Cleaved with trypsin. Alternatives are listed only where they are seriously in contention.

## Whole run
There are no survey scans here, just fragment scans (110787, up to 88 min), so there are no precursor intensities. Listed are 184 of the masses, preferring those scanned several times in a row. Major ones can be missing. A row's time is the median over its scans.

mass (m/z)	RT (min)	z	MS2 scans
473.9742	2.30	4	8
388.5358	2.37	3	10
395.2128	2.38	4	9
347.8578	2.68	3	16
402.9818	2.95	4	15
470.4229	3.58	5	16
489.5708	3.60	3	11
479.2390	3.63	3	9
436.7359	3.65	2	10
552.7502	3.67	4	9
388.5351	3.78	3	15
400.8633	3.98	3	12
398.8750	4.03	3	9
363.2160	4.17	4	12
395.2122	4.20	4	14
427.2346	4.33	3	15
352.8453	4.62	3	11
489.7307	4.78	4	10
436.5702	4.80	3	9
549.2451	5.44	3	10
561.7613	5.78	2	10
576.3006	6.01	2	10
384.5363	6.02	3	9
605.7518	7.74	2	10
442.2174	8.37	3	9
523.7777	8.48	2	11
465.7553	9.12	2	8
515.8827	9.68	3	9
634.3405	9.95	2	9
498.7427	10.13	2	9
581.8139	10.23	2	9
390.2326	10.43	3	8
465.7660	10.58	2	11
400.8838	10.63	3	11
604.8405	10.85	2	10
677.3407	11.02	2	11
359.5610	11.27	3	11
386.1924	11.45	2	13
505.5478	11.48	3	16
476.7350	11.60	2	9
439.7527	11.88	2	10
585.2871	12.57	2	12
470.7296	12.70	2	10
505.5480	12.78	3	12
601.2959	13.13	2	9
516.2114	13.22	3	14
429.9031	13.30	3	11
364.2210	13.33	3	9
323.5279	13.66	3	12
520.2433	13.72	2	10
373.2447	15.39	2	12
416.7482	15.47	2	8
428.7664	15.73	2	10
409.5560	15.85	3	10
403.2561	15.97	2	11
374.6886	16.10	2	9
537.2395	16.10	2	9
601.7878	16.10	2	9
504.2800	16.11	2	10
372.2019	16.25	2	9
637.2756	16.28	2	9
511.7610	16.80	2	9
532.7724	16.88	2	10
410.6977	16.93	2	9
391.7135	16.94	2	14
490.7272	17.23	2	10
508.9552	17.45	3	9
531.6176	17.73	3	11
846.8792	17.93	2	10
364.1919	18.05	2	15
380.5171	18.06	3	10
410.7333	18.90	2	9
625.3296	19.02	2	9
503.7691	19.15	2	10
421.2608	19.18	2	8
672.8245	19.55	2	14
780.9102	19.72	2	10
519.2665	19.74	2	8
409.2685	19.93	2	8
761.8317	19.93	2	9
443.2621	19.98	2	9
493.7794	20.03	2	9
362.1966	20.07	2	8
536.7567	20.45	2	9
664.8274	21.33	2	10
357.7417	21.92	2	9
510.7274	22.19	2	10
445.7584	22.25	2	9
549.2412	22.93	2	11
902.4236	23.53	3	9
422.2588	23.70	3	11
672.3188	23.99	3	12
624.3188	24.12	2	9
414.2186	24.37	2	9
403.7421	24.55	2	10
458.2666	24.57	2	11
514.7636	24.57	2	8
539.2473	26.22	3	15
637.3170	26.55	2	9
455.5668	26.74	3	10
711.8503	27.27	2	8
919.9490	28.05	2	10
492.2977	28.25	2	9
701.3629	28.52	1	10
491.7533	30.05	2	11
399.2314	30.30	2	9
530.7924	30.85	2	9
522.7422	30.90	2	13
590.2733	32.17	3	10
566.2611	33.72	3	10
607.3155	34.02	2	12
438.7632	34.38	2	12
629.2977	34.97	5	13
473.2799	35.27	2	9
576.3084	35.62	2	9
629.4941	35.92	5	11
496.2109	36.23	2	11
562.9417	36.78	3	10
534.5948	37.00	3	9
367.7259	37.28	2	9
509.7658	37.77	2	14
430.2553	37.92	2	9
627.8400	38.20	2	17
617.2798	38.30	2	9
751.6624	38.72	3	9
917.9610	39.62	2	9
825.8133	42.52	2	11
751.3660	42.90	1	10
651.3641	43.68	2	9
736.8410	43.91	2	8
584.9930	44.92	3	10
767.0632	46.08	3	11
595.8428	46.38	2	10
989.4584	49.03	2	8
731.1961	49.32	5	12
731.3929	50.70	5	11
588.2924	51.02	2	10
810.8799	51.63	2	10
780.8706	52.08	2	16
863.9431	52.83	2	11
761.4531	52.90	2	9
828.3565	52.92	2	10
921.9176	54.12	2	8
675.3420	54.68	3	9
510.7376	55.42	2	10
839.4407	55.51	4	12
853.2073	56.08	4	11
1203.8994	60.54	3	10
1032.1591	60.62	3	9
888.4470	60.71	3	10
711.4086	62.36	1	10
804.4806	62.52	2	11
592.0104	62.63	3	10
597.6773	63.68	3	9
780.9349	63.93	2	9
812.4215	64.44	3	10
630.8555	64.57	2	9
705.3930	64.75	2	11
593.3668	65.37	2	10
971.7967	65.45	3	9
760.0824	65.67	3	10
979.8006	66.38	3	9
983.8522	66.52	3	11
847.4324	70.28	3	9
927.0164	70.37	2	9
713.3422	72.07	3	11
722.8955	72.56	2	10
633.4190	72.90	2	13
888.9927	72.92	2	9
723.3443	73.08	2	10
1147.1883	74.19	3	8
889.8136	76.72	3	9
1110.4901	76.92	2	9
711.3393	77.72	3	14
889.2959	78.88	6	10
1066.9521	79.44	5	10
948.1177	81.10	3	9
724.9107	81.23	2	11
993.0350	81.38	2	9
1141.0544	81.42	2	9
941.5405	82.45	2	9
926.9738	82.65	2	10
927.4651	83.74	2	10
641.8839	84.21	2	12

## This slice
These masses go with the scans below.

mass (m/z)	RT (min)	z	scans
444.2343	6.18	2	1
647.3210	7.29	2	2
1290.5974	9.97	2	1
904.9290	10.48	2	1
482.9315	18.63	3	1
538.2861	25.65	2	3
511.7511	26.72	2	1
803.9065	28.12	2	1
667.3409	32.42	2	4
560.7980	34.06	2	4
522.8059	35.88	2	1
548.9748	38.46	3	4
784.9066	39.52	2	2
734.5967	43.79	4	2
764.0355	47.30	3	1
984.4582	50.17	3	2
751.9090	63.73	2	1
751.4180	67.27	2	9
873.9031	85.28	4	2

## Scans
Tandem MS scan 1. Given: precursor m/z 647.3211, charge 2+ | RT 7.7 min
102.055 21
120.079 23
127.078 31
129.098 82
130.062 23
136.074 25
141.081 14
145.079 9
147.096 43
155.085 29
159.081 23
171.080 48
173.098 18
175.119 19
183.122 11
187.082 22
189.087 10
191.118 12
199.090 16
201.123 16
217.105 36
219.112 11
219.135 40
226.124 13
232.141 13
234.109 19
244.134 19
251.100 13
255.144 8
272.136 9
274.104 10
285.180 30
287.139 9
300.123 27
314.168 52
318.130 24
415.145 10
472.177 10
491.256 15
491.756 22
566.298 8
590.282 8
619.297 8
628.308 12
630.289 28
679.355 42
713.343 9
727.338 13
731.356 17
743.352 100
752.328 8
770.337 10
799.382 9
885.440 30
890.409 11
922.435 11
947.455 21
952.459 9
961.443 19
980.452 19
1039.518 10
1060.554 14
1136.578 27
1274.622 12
Hits: {"AFIAYHDEAQK via the M+1 peak": 0.50}
Ions assigned: 590.282 y5; 727.338 y6; 890.409 y7; 961.443 y8; 219.112 b2; 566.298 b5; 191.118 a2; 102.055 immonium E; 120.079 immonium F; 136.074 immonium Y

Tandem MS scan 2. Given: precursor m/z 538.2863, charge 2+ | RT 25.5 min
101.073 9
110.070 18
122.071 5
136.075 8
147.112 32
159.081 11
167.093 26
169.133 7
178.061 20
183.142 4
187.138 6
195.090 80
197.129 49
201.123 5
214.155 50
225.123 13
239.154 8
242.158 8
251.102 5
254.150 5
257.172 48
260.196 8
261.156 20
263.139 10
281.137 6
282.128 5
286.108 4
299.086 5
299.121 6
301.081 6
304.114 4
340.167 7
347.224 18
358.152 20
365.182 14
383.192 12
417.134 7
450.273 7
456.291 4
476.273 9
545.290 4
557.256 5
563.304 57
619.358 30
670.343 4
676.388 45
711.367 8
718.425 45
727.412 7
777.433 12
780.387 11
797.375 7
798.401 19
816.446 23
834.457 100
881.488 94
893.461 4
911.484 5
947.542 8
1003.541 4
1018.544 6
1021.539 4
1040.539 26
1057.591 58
Hits: {"GHYVSLRPF": 0.99}
Ions assigned: 263.139 y2; 619.358 y5; 718.425 y6; 881.488 y7; 1018.544 y8; 195.090 b2; 358.152 b3; 893.461 b8-NH3; 167.093 a2; 456.291 int. VSLR; 110.070 immonium H; 136.075 immonium Y

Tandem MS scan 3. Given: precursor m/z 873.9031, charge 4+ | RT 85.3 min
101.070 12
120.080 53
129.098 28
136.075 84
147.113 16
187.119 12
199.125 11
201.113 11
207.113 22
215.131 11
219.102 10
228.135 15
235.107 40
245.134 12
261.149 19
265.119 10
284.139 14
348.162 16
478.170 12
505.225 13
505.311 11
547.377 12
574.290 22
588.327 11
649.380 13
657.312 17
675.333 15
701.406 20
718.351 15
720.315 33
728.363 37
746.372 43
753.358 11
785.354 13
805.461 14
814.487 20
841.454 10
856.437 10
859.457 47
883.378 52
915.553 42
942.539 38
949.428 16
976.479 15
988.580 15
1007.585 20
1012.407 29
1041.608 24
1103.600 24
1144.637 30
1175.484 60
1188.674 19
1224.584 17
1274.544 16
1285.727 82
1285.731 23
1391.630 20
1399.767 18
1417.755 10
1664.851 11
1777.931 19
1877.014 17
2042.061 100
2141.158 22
Hits: {"PFTEVTAIYSDLM(ox)SSVFSGGLVYEYSQEDNK": 0.90}
Ions assigned: 147.113 y1; 505.225 y4; 720.315 y6; 883.378 y7; 1175.484 y9; 1274.544 y10; 574.290 b5; 675.333 b6; 746.372 b7; 859.457 b8; 1224.584 b11; 728.363 b7-H2O; 228.135 int. GGL; 101.070 immonium Q; 120.080 immonium F; 136.075 immonium Y

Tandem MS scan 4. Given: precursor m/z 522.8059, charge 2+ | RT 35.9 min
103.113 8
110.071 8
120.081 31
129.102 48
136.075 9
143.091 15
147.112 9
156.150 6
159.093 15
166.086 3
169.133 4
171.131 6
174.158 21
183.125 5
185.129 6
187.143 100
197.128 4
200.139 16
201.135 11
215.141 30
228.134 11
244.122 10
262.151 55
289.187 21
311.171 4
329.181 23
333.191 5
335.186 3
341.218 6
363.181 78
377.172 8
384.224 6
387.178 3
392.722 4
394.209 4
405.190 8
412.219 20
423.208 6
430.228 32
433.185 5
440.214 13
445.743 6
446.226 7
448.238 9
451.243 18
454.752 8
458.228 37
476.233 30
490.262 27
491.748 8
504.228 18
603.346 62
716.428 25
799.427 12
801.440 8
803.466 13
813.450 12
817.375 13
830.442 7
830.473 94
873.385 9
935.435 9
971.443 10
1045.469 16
Hits: {"TLNIIIDSR": 0.99}
Ions assigned: 262.151 y2; 490.262 y4; 603.346 y5; 716.428 y6; 830.473 y7; 215.141 b2; 329.181 b3; 813.450 y7-NH3; 197.128 b2-H2O; 311.171 b3-H2O; 187.143 a2; 341.218 int. LNI

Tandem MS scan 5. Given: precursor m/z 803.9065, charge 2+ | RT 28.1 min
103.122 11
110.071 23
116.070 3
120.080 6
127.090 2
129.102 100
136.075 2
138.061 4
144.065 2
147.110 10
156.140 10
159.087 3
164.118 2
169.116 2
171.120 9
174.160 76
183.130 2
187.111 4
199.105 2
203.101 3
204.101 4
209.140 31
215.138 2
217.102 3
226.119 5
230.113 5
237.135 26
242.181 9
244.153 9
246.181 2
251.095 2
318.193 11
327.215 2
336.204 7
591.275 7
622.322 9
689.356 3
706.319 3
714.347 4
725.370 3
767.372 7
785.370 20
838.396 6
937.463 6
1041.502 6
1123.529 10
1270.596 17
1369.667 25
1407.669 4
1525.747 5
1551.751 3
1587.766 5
Hits: {"HVVFGEVTDGMSTVK via the M+1 peak": 0.99}
Ions assigned: 147.110 y1; 246.181 y2; 622.322 y6; 838.396 y8; 937.463 y9; 1123.529 y11; 1270.596 y12; 1369.667 y13; 237.135 b2; 336.204 b3; 1041.502 b10; 129.102 y1-H2O; 318.193 b3-H2O; 209.140 a2; 110.071 immonium H; 120.080 immonium F

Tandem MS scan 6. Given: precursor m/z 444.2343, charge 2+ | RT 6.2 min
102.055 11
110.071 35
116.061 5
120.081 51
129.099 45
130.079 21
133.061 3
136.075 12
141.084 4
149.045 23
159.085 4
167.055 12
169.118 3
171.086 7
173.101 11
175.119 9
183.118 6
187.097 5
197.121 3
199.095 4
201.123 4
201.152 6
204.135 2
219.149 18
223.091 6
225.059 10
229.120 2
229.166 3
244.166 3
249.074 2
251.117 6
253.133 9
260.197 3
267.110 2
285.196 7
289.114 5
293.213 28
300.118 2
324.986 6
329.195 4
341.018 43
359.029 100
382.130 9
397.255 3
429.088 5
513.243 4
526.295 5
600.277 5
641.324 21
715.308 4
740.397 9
Hits: {"FVDEHLK": 0.85}
Ions assigned: 260.197 y2; 397.255 y3; 526.295 y4; 641.324 y5; 740.397 y6; 219.149 a2; 102.055 immonium E; 110.071 immonium H; 120.081 immonium F

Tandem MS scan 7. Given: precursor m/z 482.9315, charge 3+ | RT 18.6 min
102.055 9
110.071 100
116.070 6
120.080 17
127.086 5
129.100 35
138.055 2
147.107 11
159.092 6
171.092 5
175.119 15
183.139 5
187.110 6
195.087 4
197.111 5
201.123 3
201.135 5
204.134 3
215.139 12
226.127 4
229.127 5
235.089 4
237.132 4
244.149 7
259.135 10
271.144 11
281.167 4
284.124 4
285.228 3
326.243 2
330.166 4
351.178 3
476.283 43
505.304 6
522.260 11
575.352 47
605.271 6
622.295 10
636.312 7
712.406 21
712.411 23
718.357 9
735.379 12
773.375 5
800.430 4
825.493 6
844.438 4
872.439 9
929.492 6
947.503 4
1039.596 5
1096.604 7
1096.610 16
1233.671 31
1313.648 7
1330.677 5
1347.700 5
Hits: {"VNHGDVLHVSTLR": 0.99}
Ions assigned: 175.119 y1; 476.283 y4; 575.352 y5; 712.411 y6; 825.493 y7; 1039.596 y9; 1096.610 y10; 1233.671 y11; 351.178 b3; 622.295 b6; 735.379 b7; 872.439 b8; 1330.677 y12-NH3; 605.271 b6-NH3; 718.357 b7-NH3; 844.438 a8; 195.087 int. HG; 215.139 int. TL; 110.071 immonium H

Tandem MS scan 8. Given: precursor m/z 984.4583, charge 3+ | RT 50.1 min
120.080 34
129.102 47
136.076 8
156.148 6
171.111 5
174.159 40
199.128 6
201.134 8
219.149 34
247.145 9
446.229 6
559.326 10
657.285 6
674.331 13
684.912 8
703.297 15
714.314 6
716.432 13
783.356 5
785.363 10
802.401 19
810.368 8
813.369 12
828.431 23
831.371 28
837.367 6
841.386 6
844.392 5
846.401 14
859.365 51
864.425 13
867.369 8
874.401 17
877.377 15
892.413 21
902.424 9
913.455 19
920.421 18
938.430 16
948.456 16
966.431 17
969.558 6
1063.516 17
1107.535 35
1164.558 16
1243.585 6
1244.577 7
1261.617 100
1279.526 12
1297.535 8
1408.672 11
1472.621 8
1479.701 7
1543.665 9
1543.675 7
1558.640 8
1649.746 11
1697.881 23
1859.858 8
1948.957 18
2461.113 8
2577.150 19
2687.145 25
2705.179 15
Hits: {"FVQDAH(ox)ELYHSEAFPTNFQDLEAAR": 0.35}
Ions assigned: 446.229 y4; 559.326 y5; 674.331 y6; 802.401 y7; 1063.516 y9; 1164.558 y10; 1261.617 y11; 1408.672 y12; 1479.701 y13; 2577.150 y22; 2705.179 y23; 247.145 b2; 714.314 b6; 1472.621 b12; 1543.675 b13; 785.363 y7-NH3; 1243.585 y11-H2O; 1244.577 y11-NH3; 2687.145 y23-H2O; 938.430 b8-H2O; 837.367 b14-NH3(2+); 219.149 a2; 703.297 int. PTNFQD; 120.080 immonium F; 136.076 immonium Y

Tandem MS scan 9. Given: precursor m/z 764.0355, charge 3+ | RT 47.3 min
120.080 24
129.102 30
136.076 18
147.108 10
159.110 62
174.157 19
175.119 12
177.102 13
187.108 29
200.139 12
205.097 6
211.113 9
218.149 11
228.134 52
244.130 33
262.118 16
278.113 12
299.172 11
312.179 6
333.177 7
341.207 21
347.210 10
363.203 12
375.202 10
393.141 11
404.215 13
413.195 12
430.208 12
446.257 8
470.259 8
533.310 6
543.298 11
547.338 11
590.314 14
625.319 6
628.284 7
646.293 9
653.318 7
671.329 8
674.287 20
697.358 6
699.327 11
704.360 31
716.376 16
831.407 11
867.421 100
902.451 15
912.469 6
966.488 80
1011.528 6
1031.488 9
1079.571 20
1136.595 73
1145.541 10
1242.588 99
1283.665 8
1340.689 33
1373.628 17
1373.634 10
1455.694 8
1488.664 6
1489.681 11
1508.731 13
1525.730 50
Hits: {"INLAINYDMPNEADQYLHR": 0.99}
Ions assigned: 175.119 y1; 312.179 y2; 716.376 y5; 831.407 y6; 902.451 y7; 1031.488 y8; 1145.541 y9; 1242.588 y10; 1373.628 y11; 1488.664 y12; 228.134 b2; 200.139 a2; 299.172 int. NLA; 393.141 int. NYD; 136.076 immonium Y

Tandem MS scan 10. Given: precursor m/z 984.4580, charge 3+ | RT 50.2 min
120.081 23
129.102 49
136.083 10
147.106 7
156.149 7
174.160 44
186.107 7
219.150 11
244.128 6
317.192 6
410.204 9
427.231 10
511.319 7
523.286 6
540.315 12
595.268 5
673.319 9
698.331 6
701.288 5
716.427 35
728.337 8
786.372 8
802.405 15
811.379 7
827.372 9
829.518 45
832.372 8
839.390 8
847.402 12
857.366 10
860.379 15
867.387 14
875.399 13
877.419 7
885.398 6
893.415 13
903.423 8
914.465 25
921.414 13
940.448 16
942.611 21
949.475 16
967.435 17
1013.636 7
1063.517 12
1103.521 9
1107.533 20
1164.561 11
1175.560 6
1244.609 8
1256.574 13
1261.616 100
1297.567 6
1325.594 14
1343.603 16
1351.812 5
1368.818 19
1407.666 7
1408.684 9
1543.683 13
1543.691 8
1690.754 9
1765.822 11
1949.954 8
Hits: {"FVQDAHELYH(ox)SEAFPTNFQDLEAAR": 0.90}
Ions assigned: 317.192 y3; 802.405 y7; 949.475 y8; 1063.517 y9; 1164.561 y10; 1261.616 y11; 1408.684 y12; 698.331 b6; 827.372 b7; 940.448 b8; 1103.521 b9; 1256.574 b10; 1343.603 b11; 1543.683 b13; 1690.754 b14; 1244.609 y11-NH3; 839.390 y15-H2O(2+); 1325.594 b11-H2O; 885.398 b15-H2O(2+); 219.150 a2; 120.081 immonium F

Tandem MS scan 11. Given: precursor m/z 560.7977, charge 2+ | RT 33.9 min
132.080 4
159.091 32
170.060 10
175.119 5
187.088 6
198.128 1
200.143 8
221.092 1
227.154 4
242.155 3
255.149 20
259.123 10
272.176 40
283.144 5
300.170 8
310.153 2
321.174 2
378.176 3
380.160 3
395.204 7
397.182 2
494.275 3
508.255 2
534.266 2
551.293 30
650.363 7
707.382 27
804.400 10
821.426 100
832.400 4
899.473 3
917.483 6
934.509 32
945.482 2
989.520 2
Hits: {"WLNGVGVGYR": 0.99}
Ions assigned: 175.119 y1; 395.204 y3; 494.275 y4; 551.293 y5; 650.363 y6; 707.382 y7; 821.426 y8; 934.509 y9; 300.170 b2; 378.176 y3-NH3; 534.266 y5-NH3; 804.400 y8-NH3; 917.483 y9-NH3; 397.182 b3-NH3; 272.176 a2; 221.092 int. GY; 159.091 immonium W

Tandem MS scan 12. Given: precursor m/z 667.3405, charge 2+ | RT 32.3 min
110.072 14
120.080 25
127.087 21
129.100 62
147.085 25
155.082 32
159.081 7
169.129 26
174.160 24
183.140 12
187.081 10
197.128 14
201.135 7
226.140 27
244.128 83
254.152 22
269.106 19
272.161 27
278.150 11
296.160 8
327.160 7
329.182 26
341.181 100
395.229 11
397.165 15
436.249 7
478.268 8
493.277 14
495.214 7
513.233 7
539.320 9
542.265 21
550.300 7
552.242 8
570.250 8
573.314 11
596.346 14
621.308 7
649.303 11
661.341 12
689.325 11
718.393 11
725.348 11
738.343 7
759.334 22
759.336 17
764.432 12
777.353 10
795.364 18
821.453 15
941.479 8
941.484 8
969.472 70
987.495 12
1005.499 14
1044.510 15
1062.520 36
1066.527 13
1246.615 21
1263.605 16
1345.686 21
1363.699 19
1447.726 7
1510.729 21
Hits: {"GETGPAGPAGPIGPVG": 0.90}
Ions assigned: 272.161 y3; 329.182 y4; 539.320 y6; 596.346 y7; 764.432 y9; 821.453 y10; 513.233 b6; 570.250 b7; 738.343 b9; 795.364 b10; 1005.499 b12; 1062.520 b13; 254.152 y3-H2O; 495.214 b6-H2O; 552.242 b7-H2O; 777.353 b10-H2O; 987.495 b12-H2O; 1044.510 b13-H2O; 493.277 int. PAGPIG

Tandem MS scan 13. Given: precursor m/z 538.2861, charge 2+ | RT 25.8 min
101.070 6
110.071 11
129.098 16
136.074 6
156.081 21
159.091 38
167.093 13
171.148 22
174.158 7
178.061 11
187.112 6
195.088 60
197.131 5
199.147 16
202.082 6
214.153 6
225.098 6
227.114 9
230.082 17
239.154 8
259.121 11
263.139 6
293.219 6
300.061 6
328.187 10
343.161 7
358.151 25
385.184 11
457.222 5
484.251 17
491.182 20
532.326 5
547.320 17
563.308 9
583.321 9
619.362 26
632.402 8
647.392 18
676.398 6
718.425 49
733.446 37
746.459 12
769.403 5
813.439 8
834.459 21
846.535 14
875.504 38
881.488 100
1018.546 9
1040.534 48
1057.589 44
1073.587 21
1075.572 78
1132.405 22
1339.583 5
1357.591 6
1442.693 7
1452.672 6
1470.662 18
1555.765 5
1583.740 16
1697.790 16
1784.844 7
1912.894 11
The same precursor as scan 2 and at about the same time. The peaks in common include that scan's b2, b3, y2, y5, y6, y7 and y8.
Hits: {"GHYVSLRPF": 0.99}
Ions assigned: 263.139 y2; 532.326 y4; 619.362 y5; 718.425 y6; 881.488 y7; 1018.546 y8; 195.088 b2; 358.151 b3; 457.222 b4; 813.439 b7; 167.093 a2; 1075.572 prec; 110.071 immonium H; 136.074 immonium Y

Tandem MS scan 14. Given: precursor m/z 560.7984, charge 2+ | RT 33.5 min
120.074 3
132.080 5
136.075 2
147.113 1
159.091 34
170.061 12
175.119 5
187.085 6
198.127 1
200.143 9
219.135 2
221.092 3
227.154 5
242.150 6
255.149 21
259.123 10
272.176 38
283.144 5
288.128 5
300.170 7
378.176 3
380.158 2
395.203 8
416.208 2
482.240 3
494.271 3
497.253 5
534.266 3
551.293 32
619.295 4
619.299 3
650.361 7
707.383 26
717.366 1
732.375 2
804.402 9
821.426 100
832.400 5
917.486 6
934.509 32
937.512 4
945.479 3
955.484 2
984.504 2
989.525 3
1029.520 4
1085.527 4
Same precursor as scan 11 and at about the same time. Shared peaks include that scan's y1, y3, y4, y5, y6, y7, y8 and y9.
Hits: {"WLNGVGVGYR": 0.99}
Ions assigned: 175.119 y1; 395.203 y3; 494.271 y4; 551.293 y5; 650.361 y6; 707.383 y7; 821.426 y8; 934.509 y9; 300.170 b2; 378.176 y3-NH3; 534.266 y5-NH3; 804.402 y8-NH3; 917.486 y9-NH3; 272.176 a2; 221.092 int. GY; 136.075 immonium Y; 159.091 immonium W

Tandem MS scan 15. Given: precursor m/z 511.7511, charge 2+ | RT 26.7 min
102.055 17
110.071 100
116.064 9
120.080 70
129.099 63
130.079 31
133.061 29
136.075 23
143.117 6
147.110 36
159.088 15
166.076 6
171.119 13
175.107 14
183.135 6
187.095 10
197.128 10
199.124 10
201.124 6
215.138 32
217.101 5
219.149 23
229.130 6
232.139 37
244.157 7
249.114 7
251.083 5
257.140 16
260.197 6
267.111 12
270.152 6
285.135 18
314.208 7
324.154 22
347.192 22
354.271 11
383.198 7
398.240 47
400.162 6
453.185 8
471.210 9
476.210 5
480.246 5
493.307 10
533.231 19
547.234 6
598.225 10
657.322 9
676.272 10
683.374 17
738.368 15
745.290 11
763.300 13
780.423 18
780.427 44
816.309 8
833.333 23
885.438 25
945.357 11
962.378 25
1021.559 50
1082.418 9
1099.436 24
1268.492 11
Hits: {"HFDFESLK": 0.95}
Ions assigned: 147.110 y1; 260.197 y2; 738.368 y6; 885.438 y7; 285.135 b2; 400.162 b3; 547.234 b4; 676.272 b5; 763.300 b6; 745.290 b6-H2O; 257.140 a2; 102.055 immonium E; 110.071 immonium H; 120.080 immonium F
Probably co-isolated: VFWHEGENGEDGR [z=3] - 232.139 y2; 476.210 y4; 533.231 y5; 833.333 y8; 962.378 y9; 1099.436 y10

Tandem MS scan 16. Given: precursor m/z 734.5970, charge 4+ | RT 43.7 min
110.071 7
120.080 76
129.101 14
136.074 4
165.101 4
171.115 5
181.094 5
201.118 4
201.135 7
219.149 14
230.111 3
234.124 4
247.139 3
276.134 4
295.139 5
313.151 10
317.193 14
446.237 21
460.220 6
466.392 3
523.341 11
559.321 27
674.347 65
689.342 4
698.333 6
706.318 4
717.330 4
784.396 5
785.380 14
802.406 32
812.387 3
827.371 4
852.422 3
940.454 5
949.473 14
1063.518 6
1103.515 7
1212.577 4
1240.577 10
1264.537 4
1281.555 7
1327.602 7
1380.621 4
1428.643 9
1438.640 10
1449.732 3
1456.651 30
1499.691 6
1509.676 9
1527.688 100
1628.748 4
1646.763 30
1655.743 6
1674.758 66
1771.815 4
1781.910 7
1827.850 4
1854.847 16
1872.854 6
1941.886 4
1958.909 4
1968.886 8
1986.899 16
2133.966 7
Compared with scan 10, the neutral mass is about 15.99 Da lighter. Shared peaks include that scan's b6, b7, b8, b9, y3, y7, y8 and y9. Moved by the same mass: scan 10's b10 to 1240.577, b11 to 1327.602, b13 to 1527.688, b14 to 1674.758.
Hits: {"FVQDAHELYHSEAFPTNFQDLEAAR": 0.99}
Ions assigned: 317.193 y3; 446.237 y4; 559.321 y5; 674.347 y6; 802.406 y7; 949.473 y8; 1063.518 y9; 698.333 b6; 827.371 b7; 940.454 b8; 1103.515 b9; 1240.577 b10; 1327.602 b11; 1456.651 b12; 1527.688 b13; 1674.758 b14; 1771.815 b15; 1872.854 b16; 1986.899 b17; 2133.966 b18; 784.396 y7-H2O; 785.380 y7-NH3; 1438.640 b12-H2O; 1509.676 b13-H2O; 1854.847 b16-H2O; 1968.886 b17-H2O; 219.149 a2; 1212.577 a10; 1499.691 a13; 1646.763 a14; 1958.909 a17; 276.134 int. FQ; 295.139 int. PTN-H2O; 313.151 int. PTN; 460.220 int. FPTN; 110.071 immonium H; 120.080 immonium F; 136.074 immonium Y

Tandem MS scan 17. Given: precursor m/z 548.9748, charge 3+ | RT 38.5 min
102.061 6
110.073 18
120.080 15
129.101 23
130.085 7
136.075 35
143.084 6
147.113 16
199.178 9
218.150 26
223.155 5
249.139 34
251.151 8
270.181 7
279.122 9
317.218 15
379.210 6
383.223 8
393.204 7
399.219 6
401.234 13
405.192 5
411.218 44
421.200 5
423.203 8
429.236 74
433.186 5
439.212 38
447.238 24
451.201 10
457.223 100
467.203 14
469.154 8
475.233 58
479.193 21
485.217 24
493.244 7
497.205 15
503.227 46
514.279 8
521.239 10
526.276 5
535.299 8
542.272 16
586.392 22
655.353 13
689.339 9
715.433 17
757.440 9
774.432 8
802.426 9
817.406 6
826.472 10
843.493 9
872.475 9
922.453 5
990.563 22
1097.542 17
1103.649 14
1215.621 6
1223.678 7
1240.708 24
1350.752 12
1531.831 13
Hits: {"IYQHLFQEGVLVAK": 0.99}
Ions assigned: 147.113 y1; 218.150 y2; 317.218 y3; 586.392 y6; 715.433 y7; 843.493 y8; 990.563 y9; 1103.649 y10; 1240.708 y11; 1531.831 y13; 542.272 b4; 655.353 b5; 802.426 b6; 1215.621 b10; 129.101 y1-H2O; 130.085 y1-NH3; 826.472 y8-NH3; 1223.678 y11-NH3; 1350.752 y12-H2O; 393.204 b6-NH3(2+); 514.279 a4; 774.432 a6; 270.181 int. GVL; 379.210 int. QHL; 526.276 int. QHLF; 110.073 immonium H; 120.080 immonium F; 136.075 immonium Y

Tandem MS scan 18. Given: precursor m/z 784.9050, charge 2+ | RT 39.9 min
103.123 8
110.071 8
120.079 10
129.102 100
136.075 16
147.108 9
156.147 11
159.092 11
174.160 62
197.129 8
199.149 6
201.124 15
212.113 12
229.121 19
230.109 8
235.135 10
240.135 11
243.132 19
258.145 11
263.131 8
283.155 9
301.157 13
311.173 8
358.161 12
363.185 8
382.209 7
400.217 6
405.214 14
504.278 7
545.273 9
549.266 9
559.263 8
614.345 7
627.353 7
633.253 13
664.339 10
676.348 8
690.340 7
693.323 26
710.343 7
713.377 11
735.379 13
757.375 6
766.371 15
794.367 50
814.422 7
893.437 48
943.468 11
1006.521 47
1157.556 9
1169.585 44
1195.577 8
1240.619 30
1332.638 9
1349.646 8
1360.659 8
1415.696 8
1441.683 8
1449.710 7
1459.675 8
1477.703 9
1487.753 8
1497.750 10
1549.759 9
Hits: {"VGTAAYLVTGSWSEK": 0.99}
Ions assigned: 363.185 y3; 549.266 y4; 693.323 y6; 794.367 y7; 893.437 y8; 1006.521 y9; 1169.585 y10; 1240.619 y11; 258.145 b3; 400.217 b5; 240.135 b3-H2O; 311.173 b4-H2O; 382.209 b5-H2O; 545.273 b6-H2O; 129.102 a2; 201.124 int. VT; 136.075 immonium Y; 159.092 immonium W

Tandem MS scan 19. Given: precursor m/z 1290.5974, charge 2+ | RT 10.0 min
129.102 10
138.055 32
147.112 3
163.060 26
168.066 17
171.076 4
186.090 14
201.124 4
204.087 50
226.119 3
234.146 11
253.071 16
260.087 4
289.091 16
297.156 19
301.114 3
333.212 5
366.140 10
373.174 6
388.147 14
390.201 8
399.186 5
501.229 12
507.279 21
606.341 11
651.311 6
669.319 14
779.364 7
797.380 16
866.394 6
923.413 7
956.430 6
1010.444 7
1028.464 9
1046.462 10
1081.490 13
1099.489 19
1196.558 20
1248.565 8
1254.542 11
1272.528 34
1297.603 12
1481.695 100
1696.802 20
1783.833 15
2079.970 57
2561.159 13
Hits: {"ISGDQPAQSGSAPSTSASESEVSSVSK": 0.99}
Ions assigned: 147.112 y1; 234.146 y2; 333.212 y3; 507.279 y5; 606.341 y6; 1297.603 y13; 1481.695 y15; 1696.802 y18; 1783.833 y19; 956.430 y20(2+); 2079.970 y22; 201.124 b2; 373.174 b4; 501.229 b5; 669.319 b7; 797.380 b8; 1028.464 b11; 1099.489 b12; 1196.558 b13; 129.102 y1-H2O; 651.311 b7-H2O; 779.364 b8-H2O; 866.394 b9-H2O; 923.413 b10-H2O; 1010.444 b11-H2O; 1081.490 b12-H2O; 226.119 int. QP; 260.087 int. SGD; 297.156 int. QPA; 301.114 int. GDQ; 388.147 int. SGDQ

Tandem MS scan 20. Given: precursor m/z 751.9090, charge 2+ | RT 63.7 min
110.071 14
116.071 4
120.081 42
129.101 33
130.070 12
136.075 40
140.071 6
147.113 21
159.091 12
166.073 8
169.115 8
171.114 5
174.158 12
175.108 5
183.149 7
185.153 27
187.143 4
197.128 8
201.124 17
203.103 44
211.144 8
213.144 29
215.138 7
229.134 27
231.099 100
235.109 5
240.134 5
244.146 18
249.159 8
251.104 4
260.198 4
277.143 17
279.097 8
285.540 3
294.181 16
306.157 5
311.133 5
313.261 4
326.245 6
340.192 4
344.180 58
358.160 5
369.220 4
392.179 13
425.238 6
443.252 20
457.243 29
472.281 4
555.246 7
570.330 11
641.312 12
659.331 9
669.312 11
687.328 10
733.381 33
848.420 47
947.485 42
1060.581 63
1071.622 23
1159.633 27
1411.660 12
Hits: {"TELVLVN(deam)YIYFK": 0.99}
Ions assigned: 147.113 y1; 294.181 y2; 457.243 y3; 570.330 y4; 733.381 y5; 848.420 y6; 947.485 y7; 1060.581 y8; 1159.633 y9; 231.099 b2; 344.180 b3; 443.252 b4; 129.101 y1-H2O; 425.238 b4-H2O; 203.103 a2; 251.104 int. N(deam)Y-CO; 279.097 int. N(deam)Y; 326.245 int. LVL; 392.179 int. N(deam)YI; 555.246 int. N(deam)YIY; 120.081 immonium F; 136.075 immonium Y

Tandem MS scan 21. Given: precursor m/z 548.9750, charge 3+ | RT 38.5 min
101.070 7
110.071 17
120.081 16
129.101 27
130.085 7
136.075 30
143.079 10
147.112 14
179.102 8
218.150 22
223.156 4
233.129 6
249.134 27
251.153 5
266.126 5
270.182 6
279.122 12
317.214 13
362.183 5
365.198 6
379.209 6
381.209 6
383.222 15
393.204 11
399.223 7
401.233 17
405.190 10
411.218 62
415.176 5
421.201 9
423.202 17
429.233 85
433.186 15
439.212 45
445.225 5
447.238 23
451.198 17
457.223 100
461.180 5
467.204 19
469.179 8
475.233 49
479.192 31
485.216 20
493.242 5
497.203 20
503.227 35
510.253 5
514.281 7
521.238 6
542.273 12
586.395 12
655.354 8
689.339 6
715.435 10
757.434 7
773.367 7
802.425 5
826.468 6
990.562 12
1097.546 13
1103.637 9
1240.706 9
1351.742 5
The same precursor as scan 17 and at about the same time. Recurring here: scan 17's b6, y1, y2, y6, y7, y9, y10 and y11.
Hits: {"IYQHLFQEGVLVAK": 0.99}
Ions assigned: 147.112 y1; 218.150 y2; 586.395 y6; 715.435 y7; 990.562 y9; 1103.637 y10; 1240.706 y11; 542.273 b4; 655.354 b5; 802.425 b6; 129.101 y1-H2O; 130.085 y1-NH3; 826.468 y8-NH3; 1351.742 y12-NH3; 393.204 b6-NH3(2+); 514.281 a4; 270.182 int. GVL; 379.209 int. QHL; 399.223 int. EGVL; 101.070 immonium Q; 110.071 immonium H; 120.081 immonium F; 136.075 immonium Y

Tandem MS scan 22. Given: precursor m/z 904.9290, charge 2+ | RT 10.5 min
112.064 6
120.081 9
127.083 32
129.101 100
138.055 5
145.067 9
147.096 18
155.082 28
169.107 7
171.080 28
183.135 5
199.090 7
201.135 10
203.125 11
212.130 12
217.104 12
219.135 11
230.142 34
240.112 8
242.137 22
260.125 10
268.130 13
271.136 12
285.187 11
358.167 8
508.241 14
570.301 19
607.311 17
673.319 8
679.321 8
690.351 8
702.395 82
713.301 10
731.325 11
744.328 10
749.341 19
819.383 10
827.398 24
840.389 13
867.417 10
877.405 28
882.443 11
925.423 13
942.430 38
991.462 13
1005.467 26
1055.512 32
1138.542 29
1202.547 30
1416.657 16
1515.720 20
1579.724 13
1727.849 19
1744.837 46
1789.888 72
Hits: {"TKYDVM(ox)IDEQSPRPN": 0.99}
Ions assigned: 570.301 y5; 827.398 y7; 942.430 y8; 1055.512 y9; 1202.547 y10; 1416.657 y12; 508.241 b4; 607.311 b5; 867.417 b7; 1579.724 b13; 1138.542 y10-CH4SO; 690.351 b6-CH4SO

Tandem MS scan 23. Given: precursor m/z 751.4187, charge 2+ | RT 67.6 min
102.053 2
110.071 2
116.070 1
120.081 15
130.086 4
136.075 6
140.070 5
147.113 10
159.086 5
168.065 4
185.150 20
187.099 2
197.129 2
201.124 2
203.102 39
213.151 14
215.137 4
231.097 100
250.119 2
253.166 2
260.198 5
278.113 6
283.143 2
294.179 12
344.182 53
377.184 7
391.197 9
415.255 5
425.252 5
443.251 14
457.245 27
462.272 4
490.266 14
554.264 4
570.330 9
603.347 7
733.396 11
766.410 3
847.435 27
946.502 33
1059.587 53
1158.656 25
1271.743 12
Against scan 20, the neutral mass is about 0.98 Da lighter. The peaks in common include scan 20's b2, b3, b4, y1, y2, y3, y4 and y5. Shifted by that mass: scan 20's y6 to 847.435, y7 to 946.502, y8 to 1059.587, y9 to 1158.656.
Hits: {"TELVLVNYIYFK": 0.99}
Ions assigned: 147.113 y1; 294.179 y2; 457.245 y3; 570.330 y4; 733.396 y5; 847.435 y6; 946.502 y7; 1059.587 y8; 1158.656 y9; 1271.743 y10; 231.097 b2; 344.182 b3; 443.251 b4; 130.086 y1-NH3; 203.102 a2; 415.255 a4; 250.119 int. NY-CO; 278.113 int. NY; 377.184 int. VNY; 391.197 int. NYI; 490.266 int. LVNY; 554.264 int. NYIY; 102.053 immonium E; 120.081 immonium F; 136.075 immonium Y

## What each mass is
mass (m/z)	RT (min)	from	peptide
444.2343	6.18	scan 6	FVDEHLK
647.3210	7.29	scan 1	AFIAYHDEAQK via the M+1 peak (only a guess)
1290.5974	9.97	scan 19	ISGDQPAQSGSAPSTSASESEVSSVSK
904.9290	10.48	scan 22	TKYDVM(ox)IDEQSPRPN
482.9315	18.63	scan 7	VNHGDVLHVSTLR
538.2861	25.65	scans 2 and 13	GHYVSLRPF
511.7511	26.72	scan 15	HFDFESLK
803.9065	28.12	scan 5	HVVFGEVTDGMSTVK via the M+1 peak
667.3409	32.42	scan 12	GETGPAGPAGPIGPVG
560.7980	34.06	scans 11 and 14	WLNGVGVGYR
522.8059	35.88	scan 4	TLNIIIDSR
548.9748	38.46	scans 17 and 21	IYQHLFQEGVLVAK
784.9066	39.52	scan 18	VGTAAYLVTGSWSEK
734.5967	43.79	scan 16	FVQDAHELYHSEAFPTNFQDLEAAR
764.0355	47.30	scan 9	INLAINYDMPNEADQYLHR
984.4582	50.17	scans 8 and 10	FVQDAHELYH(ox)SEAFPTNFQDLEAAR
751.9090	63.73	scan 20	TELVLVN(deam)YIYFK
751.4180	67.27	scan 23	TELVLVNYIYFK
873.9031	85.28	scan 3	PFTEVTAIYSDLM(ox)SSVFSGGLVYEYSQEDNK